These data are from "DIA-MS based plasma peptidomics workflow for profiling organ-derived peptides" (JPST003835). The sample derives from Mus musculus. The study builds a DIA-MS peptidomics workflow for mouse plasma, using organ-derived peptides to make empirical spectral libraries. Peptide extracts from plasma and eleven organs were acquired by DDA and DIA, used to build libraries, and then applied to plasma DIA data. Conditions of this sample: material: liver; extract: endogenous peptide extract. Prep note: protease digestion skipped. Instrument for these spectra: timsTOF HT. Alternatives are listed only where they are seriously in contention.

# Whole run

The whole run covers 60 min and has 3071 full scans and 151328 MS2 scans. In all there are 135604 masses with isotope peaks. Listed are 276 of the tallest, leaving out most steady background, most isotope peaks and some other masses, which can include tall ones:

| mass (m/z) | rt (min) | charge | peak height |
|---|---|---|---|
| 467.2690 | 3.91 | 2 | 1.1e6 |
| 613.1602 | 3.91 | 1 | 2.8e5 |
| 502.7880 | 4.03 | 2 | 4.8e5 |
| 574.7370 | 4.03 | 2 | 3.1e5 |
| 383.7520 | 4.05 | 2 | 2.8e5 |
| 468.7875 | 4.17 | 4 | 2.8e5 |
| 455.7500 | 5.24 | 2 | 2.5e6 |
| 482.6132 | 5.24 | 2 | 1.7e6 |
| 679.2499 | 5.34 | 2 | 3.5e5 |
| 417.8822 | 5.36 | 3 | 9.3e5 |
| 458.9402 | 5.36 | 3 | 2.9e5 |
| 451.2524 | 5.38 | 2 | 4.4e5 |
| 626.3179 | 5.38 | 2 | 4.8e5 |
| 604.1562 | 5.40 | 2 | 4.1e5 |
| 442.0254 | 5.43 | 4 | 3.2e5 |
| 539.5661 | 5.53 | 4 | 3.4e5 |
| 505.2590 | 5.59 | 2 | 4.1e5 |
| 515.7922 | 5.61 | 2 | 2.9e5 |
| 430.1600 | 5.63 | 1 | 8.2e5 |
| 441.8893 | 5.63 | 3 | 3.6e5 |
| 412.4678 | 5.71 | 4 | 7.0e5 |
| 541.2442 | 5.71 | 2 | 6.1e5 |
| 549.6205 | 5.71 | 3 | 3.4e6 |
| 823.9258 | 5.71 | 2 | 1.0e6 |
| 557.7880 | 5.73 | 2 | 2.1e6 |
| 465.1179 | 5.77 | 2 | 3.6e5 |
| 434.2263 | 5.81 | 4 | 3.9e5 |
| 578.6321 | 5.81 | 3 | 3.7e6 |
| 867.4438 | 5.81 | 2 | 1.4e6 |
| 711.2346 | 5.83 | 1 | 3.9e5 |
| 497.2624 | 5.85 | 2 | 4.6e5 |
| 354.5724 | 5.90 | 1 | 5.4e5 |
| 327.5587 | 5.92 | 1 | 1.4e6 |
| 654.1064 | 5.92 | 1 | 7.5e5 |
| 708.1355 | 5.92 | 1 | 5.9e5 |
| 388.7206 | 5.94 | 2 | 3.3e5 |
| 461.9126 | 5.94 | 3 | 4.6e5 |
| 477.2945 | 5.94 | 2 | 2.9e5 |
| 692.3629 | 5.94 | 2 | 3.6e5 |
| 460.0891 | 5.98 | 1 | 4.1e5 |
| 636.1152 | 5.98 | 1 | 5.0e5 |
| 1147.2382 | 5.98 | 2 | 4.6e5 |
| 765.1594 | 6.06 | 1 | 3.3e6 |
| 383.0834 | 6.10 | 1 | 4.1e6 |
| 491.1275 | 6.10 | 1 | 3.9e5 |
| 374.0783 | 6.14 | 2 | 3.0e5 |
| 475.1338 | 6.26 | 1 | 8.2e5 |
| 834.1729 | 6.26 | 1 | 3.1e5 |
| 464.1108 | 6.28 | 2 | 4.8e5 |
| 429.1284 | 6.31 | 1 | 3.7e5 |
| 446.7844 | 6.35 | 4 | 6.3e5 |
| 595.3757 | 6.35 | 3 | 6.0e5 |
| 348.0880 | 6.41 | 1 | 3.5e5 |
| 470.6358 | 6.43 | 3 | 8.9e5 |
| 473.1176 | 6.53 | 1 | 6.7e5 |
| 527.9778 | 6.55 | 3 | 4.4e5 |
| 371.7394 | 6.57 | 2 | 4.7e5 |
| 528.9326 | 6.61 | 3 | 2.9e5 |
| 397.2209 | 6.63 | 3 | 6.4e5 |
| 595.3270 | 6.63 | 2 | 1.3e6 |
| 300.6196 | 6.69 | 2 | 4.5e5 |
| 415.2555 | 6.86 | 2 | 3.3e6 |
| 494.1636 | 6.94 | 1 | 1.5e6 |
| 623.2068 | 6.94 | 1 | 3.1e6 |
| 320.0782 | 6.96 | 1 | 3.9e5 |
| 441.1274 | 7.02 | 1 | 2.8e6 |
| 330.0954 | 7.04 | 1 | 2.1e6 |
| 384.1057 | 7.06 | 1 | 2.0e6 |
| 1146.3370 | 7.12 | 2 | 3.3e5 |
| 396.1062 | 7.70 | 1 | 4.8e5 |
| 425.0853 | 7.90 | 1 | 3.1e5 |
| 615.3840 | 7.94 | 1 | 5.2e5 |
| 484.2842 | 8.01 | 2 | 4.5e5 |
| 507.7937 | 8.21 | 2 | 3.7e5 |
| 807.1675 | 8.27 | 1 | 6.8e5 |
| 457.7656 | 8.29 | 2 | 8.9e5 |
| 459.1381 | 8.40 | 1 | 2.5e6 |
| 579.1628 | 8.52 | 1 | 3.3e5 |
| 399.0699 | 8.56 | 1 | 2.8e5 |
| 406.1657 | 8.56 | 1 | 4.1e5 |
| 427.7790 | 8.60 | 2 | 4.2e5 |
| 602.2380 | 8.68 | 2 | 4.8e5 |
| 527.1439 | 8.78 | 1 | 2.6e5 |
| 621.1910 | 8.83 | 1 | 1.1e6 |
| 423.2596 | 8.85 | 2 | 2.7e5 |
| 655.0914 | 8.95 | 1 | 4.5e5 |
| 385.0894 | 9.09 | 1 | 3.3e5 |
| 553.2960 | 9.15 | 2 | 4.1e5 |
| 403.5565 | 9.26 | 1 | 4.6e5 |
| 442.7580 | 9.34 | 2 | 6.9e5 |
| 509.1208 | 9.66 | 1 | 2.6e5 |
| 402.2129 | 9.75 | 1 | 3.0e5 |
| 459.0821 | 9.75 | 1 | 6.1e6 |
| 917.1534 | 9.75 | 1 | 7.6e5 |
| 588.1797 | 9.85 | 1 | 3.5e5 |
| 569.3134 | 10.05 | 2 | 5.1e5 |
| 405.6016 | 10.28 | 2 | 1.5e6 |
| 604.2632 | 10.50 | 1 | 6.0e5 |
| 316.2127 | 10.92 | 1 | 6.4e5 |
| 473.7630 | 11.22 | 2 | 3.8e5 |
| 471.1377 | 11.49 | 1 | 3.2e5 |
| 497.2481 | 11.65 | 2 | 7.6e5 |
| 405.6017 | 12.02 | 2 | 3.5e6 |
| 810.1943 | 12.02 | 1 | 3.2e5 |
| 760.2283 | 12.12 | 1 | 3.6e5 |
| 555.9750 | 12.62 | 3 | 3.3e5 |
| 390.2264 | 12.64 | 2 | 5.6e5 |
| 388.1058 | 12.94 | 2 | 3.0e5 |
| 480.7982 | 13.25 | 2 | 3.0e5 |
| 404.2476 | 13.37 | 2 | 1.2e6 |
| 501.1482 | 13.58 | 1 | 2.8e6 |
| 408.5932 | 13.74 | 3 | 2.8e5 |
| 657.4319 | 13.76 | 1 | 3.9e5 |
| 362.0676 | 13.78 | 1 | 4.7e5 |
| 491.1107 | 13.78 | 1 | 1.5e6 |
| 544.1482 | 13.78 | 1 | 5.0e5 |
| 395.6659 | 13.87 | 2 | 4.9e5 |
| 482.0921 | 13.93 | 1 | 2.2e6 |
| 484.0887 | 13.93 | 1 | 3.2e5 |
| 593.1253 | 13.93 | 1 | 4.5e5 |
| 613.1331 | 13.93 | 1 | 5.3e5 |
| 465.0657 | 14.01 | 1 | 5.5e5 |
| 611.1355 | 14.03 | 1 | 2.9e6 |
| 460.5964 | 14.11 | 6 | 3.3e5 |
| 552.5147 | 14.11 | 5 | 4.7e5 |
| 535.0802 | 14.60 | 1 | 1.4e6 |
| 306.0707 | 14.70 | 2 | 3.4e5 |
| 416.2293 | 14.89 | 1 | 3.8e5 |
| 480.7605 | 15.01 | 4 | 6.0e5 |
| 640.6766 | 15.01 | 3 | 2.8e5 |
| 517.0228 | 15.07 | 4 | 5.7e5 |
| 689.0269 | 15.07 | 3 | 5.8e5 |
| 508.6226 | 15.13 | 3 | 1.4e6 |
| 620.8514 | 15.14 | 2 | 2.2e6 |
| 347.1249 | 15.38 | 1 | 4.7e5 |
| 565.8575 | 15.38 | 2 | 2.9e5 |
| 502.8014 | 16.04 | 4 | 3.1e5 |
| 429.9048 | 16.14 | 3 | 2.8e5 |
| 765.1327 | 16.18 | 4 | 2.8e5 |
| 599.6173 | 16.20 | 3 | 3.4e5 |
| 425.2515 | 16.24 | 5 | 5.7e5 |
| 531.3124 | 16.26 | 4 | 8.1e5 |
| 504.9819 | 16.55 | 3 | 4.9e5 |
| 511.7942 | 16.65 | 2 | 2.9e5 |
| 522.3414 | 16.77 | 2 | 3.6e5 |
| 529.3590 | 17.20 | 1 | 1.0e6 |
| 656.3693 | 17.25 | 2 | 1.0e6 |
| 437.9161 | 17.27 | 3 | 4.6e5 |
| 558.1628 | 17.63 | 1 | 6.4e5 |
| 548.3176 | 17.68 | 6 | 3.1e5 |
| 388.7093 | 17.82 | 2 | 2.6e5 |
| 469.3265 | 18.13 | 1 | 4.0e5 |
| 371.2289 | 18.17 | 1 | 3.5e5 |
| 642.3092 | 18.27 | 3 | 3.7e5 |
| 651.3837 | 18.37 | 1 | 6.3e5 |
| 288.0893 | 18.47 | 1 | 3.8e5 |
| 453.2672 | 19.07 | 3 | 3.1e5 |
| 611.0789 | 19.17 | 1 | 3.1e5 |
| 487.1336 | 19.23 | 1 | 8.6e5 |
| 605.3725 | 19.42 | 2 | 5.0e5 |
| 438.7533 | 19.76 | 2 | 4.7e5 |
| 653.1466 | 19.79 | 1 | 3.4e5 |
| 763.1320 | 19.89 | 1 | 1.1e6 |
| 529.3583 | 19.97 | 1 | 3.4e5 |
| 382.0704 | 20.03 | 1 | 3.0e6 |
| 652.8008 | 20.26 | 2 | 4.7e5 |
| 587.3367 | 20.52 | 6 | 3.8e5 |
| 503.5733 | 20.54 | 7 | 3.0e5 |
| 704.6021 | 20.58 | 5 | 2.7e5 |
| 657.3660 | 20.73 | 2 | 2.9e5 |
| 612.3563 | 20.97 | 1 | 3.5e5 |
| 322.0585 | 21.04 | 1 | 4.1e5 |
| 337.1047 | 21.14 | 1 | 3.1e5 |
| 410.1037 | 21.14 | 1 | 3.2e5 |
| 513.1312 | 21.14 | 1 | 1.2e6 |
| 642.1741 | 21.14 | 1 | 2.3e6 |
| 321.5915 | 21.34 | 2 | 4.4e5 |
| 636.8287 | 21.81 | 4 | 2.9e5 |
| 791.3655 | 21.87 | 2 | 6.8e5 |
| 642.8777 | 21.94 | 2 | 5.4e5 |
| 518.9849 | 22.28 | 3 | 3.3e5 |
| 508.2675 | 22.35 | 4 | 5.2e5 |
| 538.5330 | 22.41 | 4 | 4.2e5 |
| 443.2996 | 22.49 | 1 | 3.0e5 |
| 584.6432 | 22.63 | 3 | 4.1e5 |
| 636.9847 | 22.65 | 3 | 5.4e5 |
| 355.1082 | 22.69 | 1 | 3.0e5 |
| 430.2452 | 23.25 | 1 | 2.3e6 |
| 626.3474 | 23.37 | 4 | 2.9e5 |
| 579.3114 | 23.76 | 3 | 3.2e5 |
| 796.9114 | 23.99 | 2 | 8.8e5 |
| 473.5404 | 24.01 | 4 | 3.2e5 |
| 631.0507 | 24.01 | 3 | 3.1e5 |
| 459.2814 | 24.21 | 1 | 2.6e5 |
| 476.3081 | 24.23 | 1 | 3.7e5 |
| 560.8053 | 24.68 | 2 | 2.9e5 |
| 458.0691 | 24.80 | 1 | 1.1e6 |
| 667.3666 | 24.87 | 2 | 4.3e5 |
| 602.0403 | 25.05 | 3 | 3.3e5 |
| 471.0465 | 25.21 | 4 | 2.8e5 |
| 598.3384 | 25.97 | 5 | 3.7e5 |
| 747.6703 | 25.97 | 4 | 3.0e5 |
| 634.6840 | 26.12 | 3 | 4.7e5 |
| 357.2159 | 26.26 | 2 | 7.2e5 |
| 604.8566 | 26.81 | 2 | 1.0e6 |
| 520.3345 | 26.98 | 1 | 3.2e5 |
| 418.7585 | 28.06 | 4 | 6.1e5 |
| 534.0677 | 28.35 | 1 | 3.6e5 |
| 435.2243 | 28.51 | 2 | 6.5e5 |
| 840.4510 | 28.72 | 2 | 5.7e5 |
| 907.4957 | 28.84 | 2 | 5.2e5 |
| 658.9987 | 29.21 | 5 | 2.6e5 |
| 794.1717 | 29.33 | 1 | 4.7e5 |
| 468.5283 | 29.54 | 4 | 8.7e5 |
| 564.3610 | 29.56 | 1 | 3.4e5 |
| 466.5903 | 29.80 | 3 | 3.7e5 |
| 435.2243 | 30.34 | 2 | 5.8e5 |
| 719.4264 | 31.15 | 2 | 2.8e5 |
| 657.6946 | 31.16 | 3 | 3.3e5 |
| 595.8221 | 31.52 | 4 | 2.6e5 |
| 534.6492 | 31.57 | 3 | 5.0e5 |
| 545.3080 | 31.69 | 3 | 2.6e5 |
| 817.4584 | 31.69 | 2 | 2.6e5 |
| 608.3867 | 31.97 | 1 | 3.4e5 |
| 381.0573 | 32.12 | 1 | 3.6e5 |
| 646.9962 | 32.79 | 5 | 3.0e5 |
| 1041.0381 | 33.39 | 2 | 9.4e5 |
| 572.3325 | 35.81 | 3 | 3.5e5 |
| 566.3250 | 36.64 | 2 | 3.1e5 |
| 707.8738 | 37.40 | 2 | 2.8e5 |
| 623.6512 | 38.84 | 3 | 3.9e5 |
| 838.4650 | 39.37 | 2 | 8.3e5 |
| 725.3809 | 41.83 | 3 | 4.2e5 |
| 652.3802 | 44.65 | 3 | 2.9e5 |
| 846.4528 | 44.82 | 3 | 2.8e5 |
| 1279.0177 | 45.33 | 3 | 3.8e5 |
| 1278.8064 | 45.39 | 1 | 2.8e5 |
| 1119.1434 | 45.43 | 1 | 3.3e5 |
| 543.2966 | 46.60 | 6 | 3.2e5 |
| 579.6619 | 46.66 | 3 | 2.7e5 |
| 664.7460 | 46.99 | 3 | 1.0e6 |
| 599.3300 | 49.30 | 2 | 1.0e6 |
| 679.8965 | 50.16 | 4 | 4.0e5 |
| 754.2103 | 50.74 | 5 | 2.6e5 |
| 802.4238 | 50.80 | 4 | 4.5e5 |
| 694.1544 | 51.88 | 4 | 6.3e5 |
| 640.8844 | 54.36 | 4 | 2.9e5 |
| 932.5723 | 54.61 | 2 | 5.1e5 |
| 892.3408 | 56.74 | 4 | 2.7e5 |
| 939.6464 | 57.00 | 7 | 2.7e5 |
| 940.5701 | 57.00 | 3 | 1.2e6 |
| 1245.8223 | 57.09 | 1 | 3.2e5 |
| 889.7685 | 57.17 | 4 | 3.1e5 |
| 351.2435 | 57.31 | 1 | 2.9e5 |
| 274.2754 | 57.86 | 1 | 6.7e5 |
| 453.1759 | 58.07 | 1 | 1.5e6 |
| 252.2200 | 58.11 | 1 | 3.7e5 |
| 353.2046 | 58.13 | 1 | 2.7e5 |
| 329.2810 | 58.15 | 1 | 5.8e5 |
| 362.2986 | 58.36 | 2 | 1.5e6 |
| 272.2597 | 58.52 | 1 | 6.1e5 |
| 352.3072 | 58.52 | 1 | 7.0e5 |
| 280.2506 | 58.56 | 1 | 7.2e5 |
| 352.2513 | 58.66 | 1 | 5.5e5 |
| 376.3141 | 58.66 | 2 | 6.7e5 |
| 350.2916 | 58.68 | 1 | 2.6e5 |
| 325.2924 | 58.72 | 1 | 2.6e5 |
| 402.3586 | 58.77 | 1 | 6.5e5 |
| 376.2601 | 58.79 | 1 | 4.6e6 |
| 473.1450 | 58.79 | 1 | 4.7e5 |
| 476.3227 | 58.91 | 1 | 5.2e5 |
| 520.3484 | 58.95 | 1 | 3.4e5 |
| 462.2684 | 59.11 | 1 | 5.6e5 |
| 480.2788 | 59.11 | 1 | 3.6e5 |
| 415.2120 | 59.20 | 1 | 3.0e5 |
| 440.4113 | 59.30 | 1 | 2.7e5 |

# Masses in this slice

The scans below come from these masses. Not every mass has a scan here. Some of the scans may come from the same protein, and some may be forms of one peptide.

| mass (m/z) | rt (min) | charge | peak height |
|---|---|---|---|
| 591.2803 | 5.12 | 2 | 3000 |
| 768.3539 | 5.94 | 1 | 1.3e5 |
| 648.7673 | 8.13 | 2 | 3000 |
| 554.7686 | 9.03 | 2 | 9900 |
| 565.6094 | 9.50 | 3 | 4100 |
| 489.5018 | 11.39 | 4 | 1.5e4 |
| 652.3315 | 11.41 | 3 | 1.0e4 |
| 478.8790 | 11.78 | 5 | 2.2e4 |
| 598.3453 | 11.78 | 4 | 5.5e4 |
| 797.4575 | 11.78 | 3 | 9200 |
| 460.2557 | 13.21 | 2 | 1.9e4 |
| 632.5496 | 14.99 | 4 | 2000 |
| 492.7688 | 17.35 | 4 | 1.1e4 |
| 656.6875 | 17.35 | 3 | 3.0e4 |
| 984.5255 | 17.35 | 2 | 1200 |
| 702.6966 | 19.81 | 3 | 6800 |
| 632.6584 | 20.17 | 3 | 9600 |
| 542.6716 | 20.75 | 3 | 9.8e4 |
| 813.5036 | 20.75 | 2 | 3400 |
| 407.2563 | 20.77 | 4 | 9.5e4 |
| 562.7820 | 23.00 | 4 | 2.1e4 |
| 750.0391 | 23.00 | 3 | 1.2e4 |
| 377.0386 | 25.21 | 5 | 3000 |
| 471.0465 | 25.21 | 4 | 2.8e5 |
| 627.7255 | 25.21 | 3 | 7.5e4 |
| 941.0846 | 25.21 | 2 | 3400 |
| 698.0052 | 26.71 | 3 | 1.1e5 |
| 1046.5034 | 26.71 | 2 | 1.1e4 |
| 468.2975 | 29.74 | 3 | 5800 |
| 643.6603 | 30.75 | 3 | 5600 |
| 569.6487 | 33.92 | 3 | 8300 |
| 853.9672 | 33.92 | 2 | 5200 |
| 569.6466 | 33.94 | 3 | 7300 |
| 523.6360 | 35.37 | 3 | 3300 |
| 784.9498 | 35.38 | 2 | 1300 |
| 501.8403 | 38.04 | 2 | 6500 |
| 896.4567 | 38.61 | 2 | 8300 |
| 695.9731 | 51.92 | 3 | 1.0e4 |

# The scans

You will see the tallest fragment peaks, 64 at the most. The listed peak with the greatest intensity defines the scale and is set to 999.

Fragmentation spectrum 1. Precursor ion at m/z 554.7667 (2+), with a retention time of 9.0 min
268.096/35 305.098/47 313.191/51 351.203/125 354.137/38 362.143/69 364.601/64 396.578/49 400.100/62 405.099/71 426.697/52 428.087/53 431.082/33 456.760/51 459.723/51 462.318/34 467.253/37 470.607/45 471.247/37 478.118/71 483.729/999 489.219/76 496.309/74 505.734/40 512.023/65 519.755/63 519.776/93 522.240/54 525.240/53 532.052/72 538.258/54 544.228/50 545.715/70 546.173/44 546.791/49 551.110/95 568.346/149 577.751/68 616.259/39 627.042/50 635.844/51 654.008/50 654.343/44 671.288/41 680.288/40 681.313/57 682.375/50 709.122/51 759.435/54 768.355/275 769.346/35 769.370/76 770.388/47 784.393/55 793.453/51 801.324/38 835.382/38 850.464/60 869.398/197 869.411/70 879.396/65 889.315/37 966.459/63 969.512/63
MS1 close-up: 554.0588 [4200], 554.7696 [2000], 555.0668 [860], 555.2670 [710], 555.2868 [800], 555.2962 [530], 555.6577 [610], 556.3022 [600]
Top hit: AAPTSSAGDGFK, high, 90%
Peak labels: {"483.729": "y10(2+)", "768.355": "y8", "869.398": "y9", "351.203": "y3", "966.459": "y10", "681.313": "y7", "426.697": "y9-NH3(2+)"}

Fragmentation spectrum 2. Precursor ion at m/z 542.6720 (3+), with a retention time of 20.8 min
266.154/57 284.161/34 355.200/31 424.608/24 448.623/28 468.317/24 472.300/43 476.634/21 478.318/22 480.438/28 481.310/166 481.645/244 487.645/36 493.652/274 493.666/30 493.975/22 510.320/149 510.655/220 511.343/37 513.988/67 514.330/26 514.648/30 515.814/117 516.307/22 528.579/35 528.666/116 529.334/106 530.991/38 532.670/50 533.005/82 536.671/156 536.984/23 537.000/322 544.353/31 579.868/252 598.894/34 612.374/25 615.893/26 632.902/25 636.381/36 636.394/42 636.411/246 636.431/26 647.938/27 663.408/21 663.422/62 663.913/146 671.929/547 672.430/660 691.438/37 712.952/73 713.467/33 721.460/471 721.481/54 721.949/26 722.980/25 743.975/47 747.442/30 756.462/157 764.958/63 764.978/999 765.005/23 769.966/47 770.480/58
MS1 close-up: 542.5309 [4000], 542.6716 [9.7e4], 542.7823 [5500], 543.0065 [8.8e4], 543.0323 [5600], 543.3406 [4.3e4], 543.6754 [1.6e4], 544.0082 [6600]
Top hit: PSVALKSPRLRRVF, very high, 99%
Peak labels: {"764.978": "y13(2+)", "672.430": "b12-H2O(2+)", "671.929": "y11(2+)", "721.460": "y12(2+)", "537.000": "precursor-NH3(3+)", "579.868": "y9(2+)", "636.411": "y10(2+)", "481.645": "y12(3+) isotope", "510.655": "y13(3+) isotope", "481.310": "y12(3+)", "756.462": "y13-NH3(2+)", "536.671": "precursor-H2O(3+)", "510.320": "y13(3+)", "515.814": "y8(2+)", "712.952": "y12-NH3(2+)", "266.154": "b3-H2O", "472.300": "y7(2+)", "284.161": "b3", "355.200": "b4", "721.949": "b13-H2O(2+)", "663.408": "y11-NH3(2+)"}

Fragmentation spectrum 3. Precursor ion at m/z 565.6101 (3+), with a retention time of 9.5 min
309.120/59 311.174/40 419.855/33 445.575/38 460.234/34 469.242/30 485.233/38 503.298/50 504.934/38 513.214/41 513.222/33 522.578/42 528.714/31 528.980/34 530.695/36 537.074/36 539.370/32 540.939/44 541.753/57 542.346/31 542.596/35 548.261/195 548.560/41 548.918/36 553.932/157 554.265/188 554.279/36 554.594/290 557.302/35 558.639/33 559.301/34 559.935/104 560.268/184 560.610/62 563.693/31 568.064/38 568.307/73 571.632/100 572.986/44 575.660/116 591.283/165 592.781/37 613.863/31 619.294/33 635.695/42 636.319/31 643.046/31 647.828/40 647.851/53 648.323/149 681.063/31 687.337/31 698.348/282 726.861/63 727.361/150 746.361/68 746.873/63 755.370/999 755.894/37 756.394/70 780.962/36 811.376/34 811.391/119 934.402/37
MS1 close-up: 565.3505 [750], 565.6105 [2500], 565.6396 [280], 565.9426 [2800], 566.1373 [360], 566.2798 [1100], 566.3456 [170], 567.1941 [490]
Top hit: GQGGTLVDRGDNTYGGK, high, 90%
Peak labels: {"755.370": "y15(2+)", "698.348": "y13(2+)", "560.268": "precursor-NH3(3+) isotope", "591.283": "y11(2+)", "559.935": "precursor-NH3(3+)", "746.361": "y15-H2O(2+)", "726.861": "y14(2+)", "541.753": "y10(2+)", "647.828": "y12(2+)"}

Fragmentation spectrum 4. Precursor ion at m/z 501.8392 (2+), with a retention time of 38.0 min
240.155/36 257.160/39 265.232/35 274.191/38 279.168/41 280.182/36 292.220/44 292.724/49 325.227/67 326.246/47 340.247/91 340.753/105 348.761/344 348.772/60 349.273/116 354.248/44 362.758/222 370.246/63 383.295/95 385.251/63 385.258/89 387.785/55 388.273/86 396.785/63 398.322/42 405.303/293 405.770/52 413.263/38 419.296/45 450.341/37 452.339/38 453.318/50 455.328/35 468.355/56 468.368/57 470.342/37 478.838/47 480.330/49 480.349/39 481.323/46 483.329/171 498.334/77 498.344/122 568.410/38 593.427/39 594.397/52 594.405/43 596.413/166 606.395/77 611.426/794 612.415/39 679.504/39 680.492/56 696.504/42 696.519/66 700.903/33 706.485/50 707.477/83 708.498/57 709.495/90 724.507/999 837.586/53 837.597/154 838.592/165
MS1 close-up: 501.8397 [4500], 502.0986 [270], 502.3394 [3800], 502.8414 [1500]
Top hit: KGAKLILIF, high, 90%
Peak labels: {"724.507": "b7", "611.426": "b6", "362.758": "b7(2+)", "838.592": "b8 isotope", "837.597": "b8", "498.344": "b5", "385.258": "b4", "707.477": "b7-NH3", "696.519": "a7", "370.246": "internal GAKL", "468.355": "internal KLIL", "594.397": "b6-NH3", "706.485": "b7-H2O", "480.330": "b5-H2O", "481.323": "b5-NH3", "419.296": "b8(2+)", "354.248": "b7-NH3(2+)", "279.168": "y2", "257.160": "b3"}

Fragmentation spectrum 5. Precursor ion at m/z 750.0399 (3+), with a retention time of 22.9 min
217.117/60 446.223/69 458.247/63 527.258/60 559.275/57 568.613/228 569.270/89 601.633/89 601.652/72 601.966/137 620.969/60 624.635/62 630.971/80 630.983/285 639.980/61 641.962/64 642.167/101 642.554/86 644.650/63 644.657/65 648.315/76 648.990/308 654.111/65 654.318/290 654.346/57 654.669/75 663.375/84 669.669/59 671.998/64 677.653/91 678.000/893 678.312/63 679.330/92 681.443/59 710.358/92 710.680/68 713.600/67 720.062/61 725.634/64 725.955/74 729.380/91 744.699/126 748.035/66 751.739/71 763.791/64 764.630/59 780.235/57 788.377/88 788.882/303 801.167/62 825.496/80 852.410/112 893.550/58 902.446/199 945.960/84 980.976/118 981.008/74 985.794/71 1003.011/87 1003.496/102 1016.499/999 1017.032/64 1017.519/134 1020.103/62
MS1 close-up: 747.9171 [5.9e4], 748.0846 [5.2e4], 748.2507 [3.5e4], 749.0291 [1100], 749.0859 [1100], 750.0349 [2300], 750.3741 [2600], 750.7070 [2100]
Top hit: RMGFPEAASSFRTHQVSAAPT, high, 90%
Peak labels: {"1016.499": "b19(2+)", "654.318": "y19(3+)", "980.976": "b18(2+)", "852.410": "b15(2+)", "788.377": "b14(2+)", "446.223": "y5", "217.117": "y2"}

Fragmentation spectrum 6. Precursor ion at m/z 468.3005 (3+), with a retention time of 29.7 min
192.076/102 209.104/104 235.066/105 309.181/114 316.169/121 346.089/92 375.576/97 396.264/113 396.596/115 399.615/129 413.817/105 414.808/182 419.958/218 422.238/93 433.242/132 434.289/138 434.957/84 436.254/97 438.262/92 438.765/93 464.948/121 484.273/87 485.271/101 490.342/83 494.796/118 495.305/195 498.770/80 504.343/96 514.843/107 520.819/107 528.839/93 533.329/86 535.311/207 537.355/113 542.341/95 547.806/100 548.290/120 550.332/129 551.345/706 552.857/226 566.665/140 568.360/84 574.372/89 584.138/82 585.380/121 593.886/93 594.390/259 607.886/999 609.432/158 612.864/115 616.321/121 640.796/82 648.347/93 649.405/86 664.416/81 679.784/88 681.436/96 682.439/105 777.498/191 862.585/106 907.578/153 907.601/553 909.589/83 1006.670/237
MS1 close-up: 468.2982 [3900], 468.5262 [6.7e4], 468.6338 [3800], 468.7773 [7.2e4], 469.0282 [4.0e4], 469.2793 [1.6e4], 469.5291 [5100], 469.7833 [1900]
Top hit: AHVPKDVKLILIG, very high, 99%
Peak labels: {"607.886": "b11(2+)", "551.345": "b10(2+)", "316.169": "b6-NH3(2+)", "494.796": "b9(2+)", "209.104": "b2", "542.341": "b10-H2O(2+)", "438.765": "b8(2+) isotope", "648.347": "b6", "438.262": "b8(2+)", "533.329": "b5", "664.416": "b12(2+)"}

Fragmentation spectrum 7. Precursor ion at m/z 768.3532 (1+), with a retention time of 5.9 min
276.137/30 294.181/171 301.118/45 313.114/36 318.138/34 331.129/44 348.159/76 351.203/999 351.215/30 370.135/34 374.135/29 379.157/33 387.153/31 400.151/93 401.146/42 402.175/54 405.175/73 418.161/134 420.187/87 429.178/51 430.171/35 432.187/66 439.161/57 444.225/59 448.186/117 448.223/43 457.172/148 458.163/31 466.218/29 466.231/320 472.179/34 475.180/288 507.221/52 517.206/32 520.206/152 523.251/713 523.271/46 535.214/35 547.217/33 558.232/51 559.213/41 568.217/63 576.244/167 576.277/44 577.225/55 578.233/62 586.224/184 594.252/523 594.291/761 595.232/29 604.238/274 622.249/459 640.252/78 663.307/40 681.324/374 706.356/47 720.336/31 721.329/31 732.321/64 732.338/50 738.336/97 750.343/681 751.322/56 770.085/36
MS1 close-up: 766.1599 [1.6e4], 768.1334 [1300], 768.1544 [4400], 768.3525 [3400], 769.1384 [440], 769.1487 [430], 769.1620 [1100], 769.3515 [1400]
Top hit: SSAGDGFK, very high, 99%
Peak labels: {"351.203": "y3", "594.291": "y6", "523.251": "y5", "750.343": "precursor-H2O", "594.252": "a7", "622.249": "b7", "681.324": "y7", "466.231": "y4", "475.180": "b6", "604.238": "b7-H2O", "294.181": "y2", "457.172": "b6-H2O", "418.161": "b5", "400.151": "b5-H2O", "751.322": "precursor-NH3", "576.277": "y6-H2O", "448.223": "y4-H2O", "663.307": "y7-H2O"}

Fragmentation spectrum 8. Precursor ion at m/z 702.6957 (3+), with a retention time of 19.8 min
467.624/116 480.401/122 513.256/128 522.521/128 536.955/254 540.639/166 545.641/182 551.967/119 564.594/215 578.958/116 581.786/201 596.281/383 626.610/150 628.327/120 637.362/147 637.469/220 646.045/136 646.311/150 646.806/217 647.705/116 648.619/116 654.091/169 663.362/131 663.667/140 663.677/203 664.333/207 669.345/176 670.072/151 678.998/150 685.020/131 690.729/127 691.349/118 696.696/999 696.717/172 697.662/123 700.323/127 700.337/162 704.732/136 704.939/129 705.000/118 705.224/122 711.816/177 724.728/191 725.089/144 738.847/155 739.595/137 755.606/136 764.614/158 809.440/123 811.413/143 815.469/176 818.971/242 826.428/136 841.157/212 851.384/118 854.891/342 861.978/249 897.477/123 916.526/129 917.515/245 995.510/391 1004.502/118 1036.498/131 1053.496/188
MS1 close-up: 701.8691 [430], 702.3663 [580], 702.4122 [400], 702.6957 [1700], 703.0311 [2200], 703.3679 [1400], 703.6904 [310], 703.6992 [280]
Top hit: (pyro)-QDSASPIRNTHTGQVRGSLV, low, 60%
Peak labels: {"696.696": "precursor-H2O(3+)", "1053.496": "b10", "815.469": "y8", "738.847": "b14(2+)", "646.311": "b12(2+)", "916.526": "y9", "809.440": "y15-NH3(2+)"}

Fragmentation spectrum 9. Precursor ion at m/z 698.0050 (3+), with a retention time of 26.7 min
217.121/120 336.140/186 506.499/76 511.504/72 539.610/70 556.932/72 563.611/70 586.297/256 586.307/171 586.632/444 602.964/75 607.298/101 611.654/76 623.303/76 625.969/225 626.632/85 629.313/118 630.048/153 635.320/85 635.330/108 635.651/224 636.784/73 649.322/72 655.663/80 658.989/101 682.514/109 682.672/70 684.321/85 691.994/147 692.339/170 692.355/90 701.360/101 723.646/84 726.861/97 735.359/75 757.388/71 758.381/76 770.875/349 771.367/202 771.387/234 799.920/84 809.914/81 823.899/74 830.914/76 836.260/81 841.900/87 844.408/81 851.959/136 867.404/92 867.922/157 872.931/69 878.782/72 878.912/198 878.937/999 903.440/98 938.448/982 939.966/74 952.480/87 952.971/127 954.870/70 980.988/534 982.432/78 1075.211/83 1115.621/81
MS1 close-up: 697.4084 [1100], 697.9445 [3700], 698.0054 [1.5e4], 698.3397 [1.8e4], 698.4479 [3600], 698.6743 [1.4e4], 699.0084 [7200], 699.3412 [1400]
Top hit: MGFPEAASSFRTHQVSAAPT, high, 90%
Peak labels: {"878.937": "y17(2+)", "938.448": "b18(2+)", "980.988": "y19(2+)", "586.632": "y17(3+) isotope", "586.297": "y17(3+)", "336.140": "b3", "692.339": "precursor-NH3(3+)", "691.994": "precursor-H2O(3+)", "217.121": "y2", "867.404": "b16(2+)", "952.480": "y18(2+)", "635.320": "y18(3+)", "823.899": "b15(2+)", "757.388": "y15-NH3(2+)"}

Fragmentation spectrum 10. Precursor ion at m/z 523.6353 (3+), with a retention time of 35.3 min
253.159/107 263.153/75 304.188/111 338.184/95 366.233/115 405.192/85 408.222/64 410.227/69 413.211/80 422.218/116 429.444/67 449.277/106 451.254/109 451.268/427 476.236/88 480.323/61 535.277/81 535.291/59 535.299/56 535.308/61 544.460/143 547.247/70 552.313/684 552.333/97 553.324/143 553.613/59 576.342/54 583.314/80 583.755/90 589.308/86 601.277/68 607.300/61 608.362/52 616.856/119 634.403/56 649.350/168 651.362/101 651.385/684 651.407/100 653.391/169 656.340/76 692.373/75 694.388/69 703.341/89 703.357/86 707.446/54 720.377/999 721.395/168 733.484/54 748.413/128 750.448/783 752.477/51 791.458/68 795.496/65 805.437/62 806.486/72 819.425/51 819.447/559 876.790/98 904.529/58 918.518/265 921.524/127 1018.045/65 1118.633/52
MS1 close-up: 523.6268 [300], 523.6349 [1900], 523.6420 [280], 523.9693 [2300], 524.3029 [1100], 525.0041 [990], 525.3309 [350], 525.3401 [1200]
Top hit: HNLGLGGAVVVTLYR, very high, 99%
Peak labels: {"720.377": "b8", "750.448": "y6", "552.313": "y4", "651.385": "y5", "819.447": "b9", "451.268": "y3", "918.518": "b10", "649.350": "b7", "422.218": "b4", "451.254": "b10-NH3(2+)", "338.184": "y2", "703.357": "b8-NH3", "405.192": "b4-NH3", "410.227": "b9(2+)", "791.458": "a9", "535.291": "y4-NH3", "535.299": "b5", "1118.633": "b12"}

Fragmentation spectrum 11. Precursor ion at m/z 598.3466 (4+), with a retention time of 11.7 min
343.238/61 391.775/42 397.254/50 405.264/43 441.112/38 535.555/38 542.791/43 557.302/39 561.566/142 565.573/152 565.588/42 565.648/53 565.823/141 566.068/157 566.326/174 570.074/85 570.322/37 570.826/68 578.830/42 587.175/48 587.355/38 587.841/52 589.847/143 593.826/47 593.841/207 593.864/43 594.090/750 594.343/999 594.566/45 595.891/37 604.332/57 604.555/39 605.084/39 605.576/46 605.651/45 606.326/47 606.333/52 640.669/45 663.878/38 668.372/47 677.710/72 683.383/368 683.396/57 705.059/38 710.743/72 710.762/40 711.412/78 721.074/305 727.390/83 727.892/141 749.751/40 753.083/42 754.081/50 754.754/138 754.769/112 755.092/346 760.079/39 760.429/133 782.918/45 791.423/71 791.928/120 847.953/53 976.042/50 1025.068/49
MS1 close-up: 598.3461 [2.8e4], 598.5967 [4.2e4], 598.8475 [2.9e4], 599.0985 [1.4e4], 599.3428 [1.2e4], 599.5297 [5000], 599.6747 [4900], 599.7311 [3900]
Top hit: KTLPQKIQELKGSQERHKEL, very high, 99%
Peak labels: {"594.343": "precursor-NH3(4+) isotope", "594.090": "precursor-NH3(4+)", "683.383": "y17(3+)", "755.092": "y19(3+) isotope", "721.074": "y18(3+)", "593.841": "precursor-H2O(4+)", "727.892": "y12(2+) isotope", "754.754": "y19(3+)", "791.928": "y13(2+) isotope", "727.390": "y12(2+)", "710.743": "b18(3+)", "791.423": "y13(2+)", "343.238": "b3", "847.953": "y14(2+)", "565.648": "y14(3+)", "976.042": "y16(2+)", "606.326": "y10(2+)", "782.918": "y13-NH3(2+)", "405.264": "b7(2+)", "570.322": "b15(3+)"}

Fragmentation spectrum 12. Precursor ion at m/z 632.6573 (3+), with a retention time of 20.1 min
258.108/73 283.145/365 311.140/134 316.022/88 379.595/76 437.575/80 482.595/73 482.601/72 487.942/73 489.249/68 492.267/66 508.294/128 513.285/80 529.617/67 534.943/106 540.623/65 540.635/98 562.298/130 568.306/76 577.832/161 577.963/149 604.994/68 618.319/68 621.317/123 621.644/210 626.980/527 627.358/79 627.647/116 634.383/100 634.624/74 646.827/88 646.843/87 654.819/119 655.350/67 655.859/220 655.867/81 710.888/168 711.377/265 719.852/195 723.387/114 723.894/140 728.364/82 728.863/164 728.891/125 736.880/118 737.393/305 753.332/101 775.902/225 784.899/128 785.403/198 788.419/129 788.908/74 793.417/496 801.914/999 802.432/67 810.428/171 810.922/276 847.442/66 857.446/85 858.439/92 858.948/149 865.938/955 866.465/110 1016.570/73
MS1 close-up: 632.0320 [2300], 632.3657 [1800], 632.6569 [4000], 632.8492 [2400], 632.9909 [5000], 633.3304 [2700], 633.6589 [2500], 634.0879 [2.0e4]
Top hit: YFIGLKRHHTGYEQF, very high, 99%
Peak labels: {"801.914": "b13(2+)", "865.938": "b14(2+)", "626.980": "precursor-NH3(3+)", "793.417": "y13(2+)", "283.145": "a2", "737.393": "b12(2+)", "655.859": "b11(2+)", "785.403": "y13-NH3(2+) isotope", "311.140": "b2", "508.294": "b8(2+)", "784.899": "y13-NH3(2+)", "728.891": "b12-NH3(2+)", "736.880": "y12(2+)", "858.439": "y14-NH3(2+)", "646.843": "b11-H2O(2+)", "728.364": "y12-NH3(2+)", "627.358": "b10(2+)", "568.306": "b9-NH3(2+)", "258.108": "internal EQ"}

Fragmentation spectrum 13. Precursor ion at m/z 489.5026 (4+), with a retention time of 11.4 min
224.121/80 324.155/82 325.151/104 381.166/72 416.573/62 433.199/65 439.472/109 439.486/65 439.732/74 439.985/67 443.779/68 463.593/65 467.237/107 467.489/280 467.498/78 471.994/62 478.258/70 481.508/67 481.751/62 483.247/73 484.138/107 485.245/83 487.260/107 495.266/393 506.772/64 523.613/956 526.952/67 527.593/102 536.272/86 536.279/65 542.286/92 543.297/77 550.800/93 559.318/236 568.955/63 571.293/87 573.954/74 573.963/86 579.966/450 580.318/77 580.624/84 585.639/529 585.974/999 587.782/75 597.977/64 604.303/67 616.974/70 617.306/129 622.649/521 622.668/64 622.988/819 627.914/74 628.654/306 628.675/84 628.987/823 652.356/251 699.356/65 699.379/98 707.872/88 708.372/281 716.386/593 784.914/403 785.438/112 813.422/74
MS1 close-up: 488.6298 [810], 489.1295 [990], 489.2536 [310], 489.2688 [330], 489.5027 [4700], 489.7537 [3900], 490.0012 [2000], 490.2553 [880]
Top hit: AEWHQWKSTHRRLYG, very high, 99%
Peak labels: {"585.974": "y13(3+) isotope", "523.613": "y12(3+)", "716.386": "y11(2+)", "585.639": "y13(3+)", "784.914": "y12(2+)", "495.266": "y8(2+)", "628.654": "y14(3+)", "652.356": "y10(2+)", "559.318": "y9(2+)", "550.800": "y9-NH3(2+)", "707.872": "y11-NH3(2+)", "485.245": "precursor-NH3(4+)"}

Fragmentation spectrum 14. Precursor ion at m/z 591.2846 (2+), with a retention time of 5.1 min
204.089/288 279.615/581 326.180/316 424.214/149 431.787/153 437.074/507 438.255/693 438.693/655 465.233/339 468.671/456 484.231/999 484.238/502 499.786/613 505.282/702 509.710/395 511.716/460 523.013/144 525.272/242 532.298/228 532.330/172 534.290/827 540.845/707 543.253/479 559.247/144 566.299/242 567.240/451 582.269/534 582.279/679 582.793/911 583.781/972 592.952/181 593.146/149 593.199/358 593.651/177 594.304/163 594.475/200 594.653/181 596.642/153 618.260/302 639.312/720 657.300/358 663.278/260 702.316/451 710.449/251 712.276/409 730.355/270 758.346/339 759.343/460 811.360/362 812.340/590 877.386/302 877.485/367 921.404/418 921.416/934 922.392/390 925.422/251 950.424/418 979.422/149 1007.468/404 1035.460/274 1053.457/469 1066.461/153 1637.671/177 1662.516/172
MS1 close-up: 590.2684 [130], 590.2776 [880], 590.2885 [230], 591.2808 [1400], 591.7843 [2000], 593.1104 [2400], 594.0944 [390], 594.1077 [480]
Top hit: VDRGDNTYGGK, very high, 99%
Peak labels: {"484.231": "y9(2+)", "639.312": "y6", "582.279": "precursor-H2O(2+)", "543.253": "b5", "921.404": "b8", "950.424": "y9-NH3", "509.710": "b10-NH3(2+)", "811.360": "y8", "657.300": "b6", "758.346": "b7", "1035.460": "b10", "730.355": "a7", "525.272": "y5", "424.214": "y4"}

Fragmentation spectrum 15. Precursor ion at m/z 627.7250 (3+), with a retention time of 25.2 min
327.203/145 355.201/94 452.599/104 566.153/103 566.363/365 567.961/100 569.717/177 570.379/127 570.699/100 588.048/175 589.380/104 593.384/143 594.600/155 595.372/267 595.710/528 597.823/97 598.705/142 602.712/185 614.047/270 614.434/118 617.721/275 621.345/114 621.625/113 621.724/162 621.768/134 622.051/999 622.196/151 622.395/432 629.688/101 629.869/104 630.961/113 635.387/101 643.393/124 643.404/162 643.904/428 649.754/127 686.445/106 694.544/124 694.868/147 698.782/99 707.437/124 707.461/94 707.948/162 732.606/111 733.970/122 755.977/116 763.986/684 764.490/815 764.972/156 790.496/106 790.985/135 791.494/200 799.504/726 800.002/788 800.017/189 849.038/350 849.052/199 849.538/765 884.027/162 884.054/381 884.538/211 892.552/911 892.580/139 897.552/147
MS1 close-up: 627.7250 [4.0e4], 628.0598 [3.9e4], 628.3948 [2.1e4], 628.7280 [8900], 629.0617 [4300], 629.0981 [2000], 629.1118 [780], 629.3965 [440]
Compared with scan 2, the neutral mass is about 255.16 Da heavier. Shared peaks include that scan's b4. Moved by the same mass, divided by the ion's charge: scan 2's y8(2+) to 643.393 (y11(2+) here), y9(2+) to 707.437 (y12(2+) here), y10(2+) to 763.986 (y13(2+) here), y11(2+) to 799.504 (y14(2+) here), y12(2+) to 849.038 (y15(2+) here).
Top hit: PSVALKSPRLRRVFVVG, high, 90%
Peak labels: {"622.051": "precursor-NH3(3+)", "892.552": "y16(2+)", "764.490": "y13(2+) isotope", "800.002": "y14(2+) isotope", "799.504": "y14(2+)", "763.986": "y13(2+)", "595.710": "y16(3+) isotope", "884.054": "y16-NH3(2+)", "566.363": "y15(3+)", "849.038": "y15(2+)", "595.372": "y16(3+)", "621.724": "precursor-H2O(3+)", "327.203": "a4", "790.985": "y14-NH3(2+)", "707.437": "y12(2+)", "643.393": "y11(2+)", "790.496": "y14-H2O(2+)", "355.201": "b4"}

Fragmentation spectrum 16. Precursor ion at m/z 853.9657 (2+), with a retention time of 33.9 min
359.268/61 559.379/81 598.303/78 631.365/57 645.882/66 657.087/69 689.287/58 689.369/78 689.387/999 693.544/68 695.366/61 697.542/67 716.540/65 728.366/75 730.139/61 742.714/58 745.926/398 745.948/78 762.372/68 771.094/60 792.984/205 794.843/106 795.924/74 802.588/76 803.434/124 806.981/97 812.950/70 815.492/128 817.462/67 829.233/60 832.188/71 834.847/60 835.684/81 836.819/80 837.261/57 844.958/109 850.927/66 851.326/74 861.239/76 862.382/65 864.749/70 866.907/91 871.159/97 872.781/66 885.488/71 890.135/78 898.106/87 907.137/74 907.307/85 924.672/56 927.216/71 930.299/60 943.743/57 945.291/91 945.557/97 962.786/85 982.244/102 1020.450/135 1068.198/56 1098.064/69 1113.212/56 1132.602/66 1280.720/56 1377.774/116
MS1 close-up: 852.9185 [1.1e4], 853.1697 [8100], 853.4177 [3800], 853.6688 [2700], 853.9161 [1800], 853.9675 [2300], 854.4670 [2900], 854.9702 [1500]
Top hit: TDLPSTFEEKSIIKV, very high, 99%
Peak labels: {"689.387": "y12(2+)", "745.926": "y13(2+)", "1020.450": "b9", "803.434": "y14(2+)", "1377.774": "y12", "844.958": "precursor-H2O(2+)", "945.557": "y8", "559.379": "y5", "762.372": "b7", "359.268": "y3", "1280.720": "y11"}

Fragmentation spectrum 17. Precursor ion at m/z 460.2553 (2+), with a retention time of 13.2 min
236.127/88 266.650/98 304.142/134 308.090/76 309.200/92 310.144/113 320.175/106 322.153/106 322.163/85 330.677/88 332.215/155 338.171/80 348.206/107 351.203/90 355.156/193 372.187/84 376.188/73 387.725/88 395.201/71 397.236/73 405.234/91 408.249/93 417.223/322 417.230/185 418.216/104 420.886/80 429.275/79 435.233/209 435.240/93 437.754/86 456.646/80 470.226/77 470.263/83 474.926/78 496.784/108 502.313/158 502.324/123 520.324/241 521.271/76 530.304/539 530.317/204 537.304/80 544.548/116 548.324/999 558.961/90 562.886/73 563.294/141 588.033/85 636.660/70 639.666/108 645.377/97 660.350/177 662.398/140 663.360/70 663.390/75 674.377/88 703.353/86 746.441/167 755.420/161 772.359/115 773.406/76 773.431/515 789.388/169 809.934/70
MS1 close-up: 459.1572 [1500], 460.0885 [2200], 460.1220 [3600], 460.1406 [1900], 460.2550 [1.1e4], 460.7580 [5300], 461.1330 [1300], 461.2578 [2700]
Top hit: LPHSLPQQ, high, 90%
Peak labels: {"548.324": "b5", "530.304": "b5-H2O", "773.431": "b7", "417.223": "b4-H2O", "520.324": "a5", "435.233": "b4", "355.156": "y3-NH3", "660.350": "internal PHSLPQ", "789.388": "y7-NH3", "755.420": "b7-H2O", "304.142": "internal PHS-H2O", "348.206": "b3", "322.153": "internal PHS", "645.377": "b6", "435.240": "internal PHSL", "372.187": "y3", "395.201": "y7-NH3(2+)"}

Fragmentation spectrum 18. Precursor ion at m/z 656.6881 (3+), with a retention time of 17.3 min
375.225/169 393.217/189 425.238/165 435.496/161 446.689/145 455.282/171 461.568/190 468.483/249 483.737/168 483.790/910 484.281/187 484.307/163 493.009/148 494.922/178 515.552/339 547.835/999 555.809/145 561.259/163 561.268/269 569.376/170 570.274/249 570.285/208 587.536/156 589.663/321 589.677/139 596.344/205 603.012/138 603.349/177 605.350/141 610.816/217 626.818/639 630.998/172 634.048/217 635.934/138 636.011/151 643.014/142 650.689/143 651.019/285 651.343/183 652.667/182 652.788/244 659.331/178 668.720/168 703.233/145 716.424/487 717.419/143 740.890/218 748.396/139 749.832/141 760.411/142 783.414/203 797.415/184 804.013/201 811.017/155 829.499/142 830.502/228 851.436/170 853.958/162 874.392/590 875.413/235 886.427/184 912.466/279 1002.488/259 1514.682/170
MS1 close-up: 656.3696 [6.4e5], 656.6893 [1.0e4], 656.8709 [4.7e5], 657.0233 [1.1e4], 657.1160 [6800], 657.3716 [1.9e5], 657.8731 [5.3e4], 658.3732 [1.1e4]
Top hit: SDRTTPTDKHIEVLIDK, very high, 99%
Peak labels: {"547.835": "y9(2+)", "483.790": "y8(2+)", "626.818": "b11(2+)", "874.392": "b8", "716.424": "y6", "651.019": "precursor-NH3(3+)", "561.268": "b10-H2O(2+)", "1002.488": "b9", "570.274": "b10(2+)", "596.344": "y10-H2O(2+)", "797.415": "b14(2+)", "569.376": "y5-H2O", "375.225": "y3", "561.259": "b5", "853.958": "b15(2+)", "650.689": "precursor-H2O(3+)", "829.499": "y7", "605.350": "y10(2+)"}

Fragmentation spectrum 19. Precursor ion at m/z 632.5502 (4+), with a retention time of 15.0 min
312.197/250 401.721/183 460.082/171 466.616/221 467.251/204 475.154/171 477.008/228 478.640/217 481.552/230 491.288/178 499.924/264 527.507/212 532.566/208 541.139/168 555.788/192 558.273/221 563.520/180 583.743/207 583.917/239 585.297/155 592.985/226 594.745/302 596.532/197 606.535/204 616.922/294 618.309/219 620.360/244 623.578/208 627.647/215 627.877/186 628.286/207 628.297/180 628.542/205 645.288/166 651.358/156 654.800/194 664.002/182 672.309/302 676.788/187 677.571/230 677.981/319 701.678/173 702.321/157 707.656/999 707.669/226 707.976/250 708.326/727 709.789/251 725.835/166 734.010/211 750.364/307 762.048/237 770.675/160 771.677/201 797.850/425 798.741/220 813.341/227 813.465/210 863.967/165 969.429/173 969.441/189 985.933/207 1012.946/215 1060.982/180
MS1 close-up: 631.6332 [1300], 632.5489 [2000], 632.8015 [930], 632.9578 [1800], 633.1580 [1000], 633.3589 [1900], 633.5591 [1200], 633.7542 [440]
Top hit: FMKPGGENSRDYPDMAKEAGQKA, high, 90%
Peak labels: {"707.656": "y20(3+)", "797.850": "b14(2+)", "750.364": "y21(3+)", "618.309": "b6", "628.286": "precursor-NH3(4+)", "628.542": "precursor-NH3(4+) isotope", "467.251": "y9(2+)", "401.721": "y8(2+)", "1060.982": "y20(2+)", "770.675": "b21(3+)", "585.297": "y6-H2O"}

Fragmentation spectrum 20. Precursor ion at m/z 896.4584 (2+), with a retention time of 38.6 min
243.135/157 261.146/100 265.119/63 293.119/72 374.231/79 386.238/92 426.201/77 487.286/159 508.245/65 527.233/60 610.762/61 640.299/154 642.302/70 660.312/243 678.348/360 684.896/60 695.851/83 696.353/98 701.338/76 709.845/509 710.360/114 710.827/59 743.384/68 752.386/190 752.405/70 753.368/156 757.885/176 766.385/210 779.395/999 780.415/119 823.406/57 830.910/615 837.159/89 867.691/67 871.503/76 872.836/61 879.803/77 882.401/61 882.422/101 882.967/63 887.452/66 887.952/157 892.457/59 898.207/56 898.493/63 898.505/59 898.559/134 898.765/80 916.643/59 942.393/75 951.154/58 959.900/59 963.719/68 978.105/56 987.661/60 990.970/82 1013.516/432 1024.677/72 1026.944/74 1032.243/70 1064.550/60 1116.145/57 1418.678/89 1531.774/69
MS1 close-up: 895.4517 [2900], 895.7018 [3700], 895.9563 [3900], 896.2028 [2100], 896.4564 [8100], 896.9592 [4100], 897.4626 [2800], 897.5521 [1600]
Top hit: YEKSGLTPNDVDVIEL, high, 90%
Peak labels: {"779.395": "b7", "830.910": "b15(2+)", "709.845": "b13(2+)", "1013.516": "y9", "678.348": "b6", "660.312": "b12(2+)", "766.385": "b14(2+)", "757.885": "b14-NH3(2+)", "243.135": "y2-H2O", "887.952": "precursor-NH3(2+)", "640.299": "internal PNDVDV", "261.146": "y2", "386.238": "internal KSGL", "1418.678": "b13", "374.231": "y3", "426.201": "internal PNDV", "701.338": "b13-NH3(2+)", "1531.774": "b14", "887.452": "precursor-H2O(2+)", "508.245": "b4", "265.119": "a2"}

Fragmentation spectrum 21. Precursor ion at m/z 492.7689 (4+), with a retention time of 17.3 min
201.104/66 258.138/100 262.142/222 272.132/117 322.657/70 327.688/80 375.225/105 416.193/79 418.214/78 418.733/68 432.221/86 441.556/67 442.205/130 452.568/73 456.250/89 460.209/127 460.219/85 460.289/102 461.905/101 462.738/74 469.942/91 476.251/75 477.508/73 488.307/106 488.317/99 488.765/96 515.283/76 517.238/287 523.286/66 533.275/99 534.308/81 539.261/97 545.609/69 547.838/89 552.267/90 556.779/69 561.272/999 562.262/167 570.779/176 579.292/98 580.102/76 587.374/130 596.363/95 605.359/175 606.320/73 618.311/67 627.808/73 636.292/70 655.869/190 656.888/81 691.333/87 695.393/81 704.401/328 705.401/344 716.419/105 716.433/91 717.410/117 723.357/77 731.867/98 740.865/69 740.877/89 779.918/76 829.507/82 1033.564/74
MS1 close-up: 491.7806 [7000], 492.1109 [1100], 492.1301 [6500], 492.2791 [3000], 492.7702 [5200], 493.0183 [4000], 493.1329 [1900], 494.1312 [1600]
The same neutral mass as scan 18, at another charge and at about the same time. The peaks in common include scan 18's b5, y3, y6, y7 and y9(2+).
Top hit: SDRTTPTDKHIEVLIDK, very high, 99%
Peak labels: {"561.272": "b5", "704.401": "y12(2+)", "262.142": "y2", "655.869": "y11(2+)", "442.205": "b4-H2O", "587.374": "y5", "272.132": "b5-H2O(2+)", "488.307": "y4", "716.419": "y6", "375.225": "y3", "579.292": "internal PTDKH", "731.867": "b13-H2O(2+)", "469.942": "y12(3+)", "740.877": "b13(2+)", "547.838": "y9(2+)", "691.333": "b12(2+)", "432.221": "a4", "460.219": "b4", "829.507": "y7", "695.393": "y12-H2O(2+)", "418.214": "b11(3+)", "618.311": "b11-NH3(2+)"}

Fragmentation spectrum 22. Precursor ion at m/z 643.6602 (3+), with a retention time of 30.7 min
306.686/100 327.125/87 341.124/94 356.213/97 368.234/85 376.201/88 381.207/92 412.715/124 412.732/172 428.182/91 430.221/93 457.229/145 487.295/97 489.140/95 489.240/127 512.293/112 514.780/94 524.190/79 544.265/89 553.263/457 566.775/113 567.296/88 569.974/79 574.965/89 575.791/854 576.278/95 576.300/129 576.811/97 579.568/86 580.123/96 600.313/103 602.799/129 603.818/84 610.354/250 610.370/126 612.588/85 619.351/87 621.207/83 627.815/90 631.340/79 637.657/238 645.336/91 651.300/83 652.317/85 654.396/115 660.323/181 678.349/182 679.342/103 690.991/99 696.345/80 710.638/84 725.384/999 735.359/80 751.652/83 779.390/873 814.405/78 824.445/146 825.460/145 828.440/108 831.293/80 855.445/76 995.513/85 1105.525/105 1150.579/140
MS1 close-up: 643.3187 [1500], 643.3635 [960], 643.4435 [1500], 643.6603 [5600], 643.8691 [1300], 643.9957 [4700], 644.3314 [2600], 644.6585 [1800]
Compared with scan 20, the neutral mass is about 137.06 Da heavier. Recurring here: scan 20's b6 and b7. Moved by the same mass: that scan's y9 to 1150.579 (y10 here).
Top hit: YEKSGLTPNDVDVIELH, high, 90%
Peak labels: {"725.384": "y6", "779.390": "b7", "575.791": "y10(2+)", "553.263": "b10(2+)", "610.354": "y5", "637.657": "precursor-H2O(3+)", "678.349": "b6", "660.323": "b6-H2O", "412.732": "y7(2+)", "824.445": "y7", "457.229": "internal DVIE", "1150.579": "y10", "602.799": "b11(2+)", "566.775": "y10-H2O(2+)", "1105.525": "b10", "430.221": "b8-NH3(2+)", "428.182": "internal TPND", "544.265": "b10-H2O(2+)", "651.300": "b12-H2O(2+)"}

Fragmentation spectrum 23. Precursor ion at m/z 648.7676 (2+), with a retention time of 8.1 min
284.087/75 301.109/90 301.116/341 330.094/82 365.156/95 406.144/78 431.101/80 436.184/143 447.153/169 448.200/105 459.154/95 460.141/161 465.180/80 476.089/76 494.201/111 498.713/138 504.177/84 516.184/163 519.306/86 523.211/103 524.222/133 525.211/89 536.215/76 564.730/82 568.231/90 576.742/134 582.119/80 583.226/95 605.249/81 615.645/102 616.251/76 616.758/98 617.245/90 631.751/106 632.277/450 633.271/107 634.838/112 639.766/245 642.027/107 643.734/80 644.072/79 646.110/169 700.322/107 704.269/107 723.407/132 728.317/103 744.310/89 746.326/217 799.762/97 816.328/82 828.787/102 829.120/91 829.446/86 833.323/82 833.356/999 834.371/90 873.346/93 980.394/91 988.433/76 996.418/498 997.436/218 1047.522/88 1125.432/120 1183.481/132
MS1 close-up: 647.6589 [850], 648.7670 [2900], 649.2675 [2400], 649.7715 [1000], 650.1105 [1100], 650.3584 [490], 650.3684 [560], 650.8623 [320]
Top hit: NGEYSNGQHGFS, high, 90%
Peak labels: {"833.356": "y8", "996.418": "y9", "632.277": "y6", "301.116": "b3", "639.766": "precursor-H2O(2+)", "746.326": "y7", "447.153": "b4-NH3", "498.713": "y9(2+)", "494.201": "b9(2+)", "704.269": "b7-H2O", "728.317": "y7-H2O", "365.156": "y7-NH3(2+)", "583.226": "y11-NH3(2+)", "816.328": "y8-NH3", "284.087": "b3-NH3"}

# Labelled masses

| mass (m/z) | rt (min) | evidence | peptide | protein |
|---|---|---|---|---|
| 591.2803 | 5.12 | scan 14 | VDRGDNTYGGK | Scp2 |
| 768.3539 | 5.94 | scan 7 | SSAGDGFK | Scp2 |
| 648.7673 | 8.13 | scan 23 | NGEYSNGQHGFS | Ctsl |
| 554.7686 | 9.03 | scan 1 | AAPTSSAGDGFK | Scp2 |
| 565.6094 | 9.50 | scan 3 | GQGGTLVDRGDNTYGGK | Scp2 |
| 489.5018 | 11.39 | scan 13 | AEWHQWKSTHRRLYG | Ctsl |
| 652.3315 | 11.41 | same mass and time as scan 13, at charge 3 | AEWHQWKSTHRRLYG | Ctsl |
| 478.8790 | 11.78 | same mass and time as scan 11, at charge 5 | KTLPQKIQELKGSQERHKEL | Ces2e |
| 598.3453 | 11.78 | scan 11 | KTLPQKIQELKGSQERHKEL | Ces2e |
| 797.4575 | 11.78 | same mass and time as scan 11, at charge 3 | KTLPQKIQELKGSQERHKEL | Ces2e |
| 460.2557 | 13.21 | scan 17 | LPHSLPQQ | Mtatp8 |
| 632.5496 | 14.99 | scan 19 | FMKPGGENSRDYPDMAKEAGQKA | Scp2 |
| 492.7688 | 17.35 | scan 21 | SDRTTPTDKHIEVLIDK | Scp2 |
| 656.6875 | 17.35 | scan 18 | SDRTTPTDKHIEVLIDK | Scp2 |
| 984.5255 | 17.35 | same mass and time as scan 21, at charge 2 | SDRTTPTDKHIEVLIDK | Scp2 |
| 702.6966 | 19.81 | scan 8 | (pyro)-QDSASPIRNTHTGQVRGSLV (uncertain) | Ces2e, if the peptide is right |
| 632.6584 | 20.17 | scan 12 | YFIGLKRHHTGYEQF | Lamp2 |
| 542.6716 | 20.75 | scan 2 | PSVALKSPRLRRVF | Scp2 |
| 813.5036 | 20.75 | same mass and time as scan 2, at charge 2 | PSVALKSPRLRRVF | Scp2 |
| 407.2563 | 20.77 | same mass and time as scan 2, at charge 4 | PSVALKSPRLRRVF | Scp2 |
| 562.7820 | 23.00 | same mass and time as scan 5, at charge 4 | RMGFPEAASSFRTHQVSAAPT | Scp2 |
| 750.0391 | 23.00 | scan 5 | RMGFPEAASSFRTHQVSAAPT | Scp2 |
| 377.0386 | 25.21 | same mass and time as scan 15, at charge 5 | PSVALKSPRLRRVFVVG | Scp2 |
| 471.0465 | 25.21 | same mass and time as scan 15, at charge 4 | PSVALKSPRLRRVFVVG | Scp2 |
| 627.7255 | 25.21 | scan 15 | PSVALKSPRLRRVFVVG | Scp2 |
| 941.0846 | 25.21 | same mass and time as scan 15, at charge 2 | PSVALKSPRLRRVFVVG | Scp2 |
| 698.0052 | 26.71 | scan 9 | MGFPEAASSFRTHQVSAAPT | Scp2 |
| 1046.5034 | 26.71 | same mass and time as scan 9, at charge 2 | MGFPEAASSFRTHQVSAAPT | Scp2 |
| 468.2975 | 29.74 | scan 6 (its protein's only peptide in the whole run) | AHVPKDVKLILIG | Ldah (rests on one peptide) |
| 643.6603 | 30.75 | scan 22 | YEKSGLTPNDVDVIELH | Scp2 |
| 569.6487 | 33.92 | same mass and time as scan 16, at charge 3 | TDLPSTFEEKSIIKV | Scp2 |
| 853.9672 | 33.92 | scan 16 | TDLPSTFEEKSIIKV | Scp2 |
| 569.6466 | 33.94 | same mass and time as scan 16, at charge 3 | TDLPSTFEEKSIIKV | Scp2 |
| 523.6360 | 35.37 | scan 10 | HNLGLGGAVVVTLYR | Scp2 |
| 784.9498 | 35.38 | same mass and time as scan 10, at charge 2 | HNLGLGGAVVVTLYR | Scp2 |
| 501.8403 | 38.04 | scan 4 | KGAKLILIF | Lamp2 |
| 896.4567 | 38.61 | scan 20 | YEKSGLTPNDVDVIEL | Scp2 |
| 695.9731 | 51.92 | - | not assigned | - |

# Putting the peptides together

- Scans 1, 2, 3, 5, 7, 9, 10, 14, 15, 16, 18, 19, 20, 21 and 22: 14 peptides of Sterol carrier protein 2 (Scp2, P32020). These scans cover residues 2-18, 24-46, 134-150, 261-275, 289-305, 325-341 and 390-432 of its 547 residues.
- Scans 4 and 12: 2 peptides of Lysosome-associated membrane glycoprotein 2 (Lamp2, P17047). These scans cover residues 7-15 and 401-415 of its 415 residues.
- Scans 13 and 23: 2 peptides of Procathepsin L (Ctsl, P06797). These scans cover residues 27-41 and 63-74 of its 334 residues.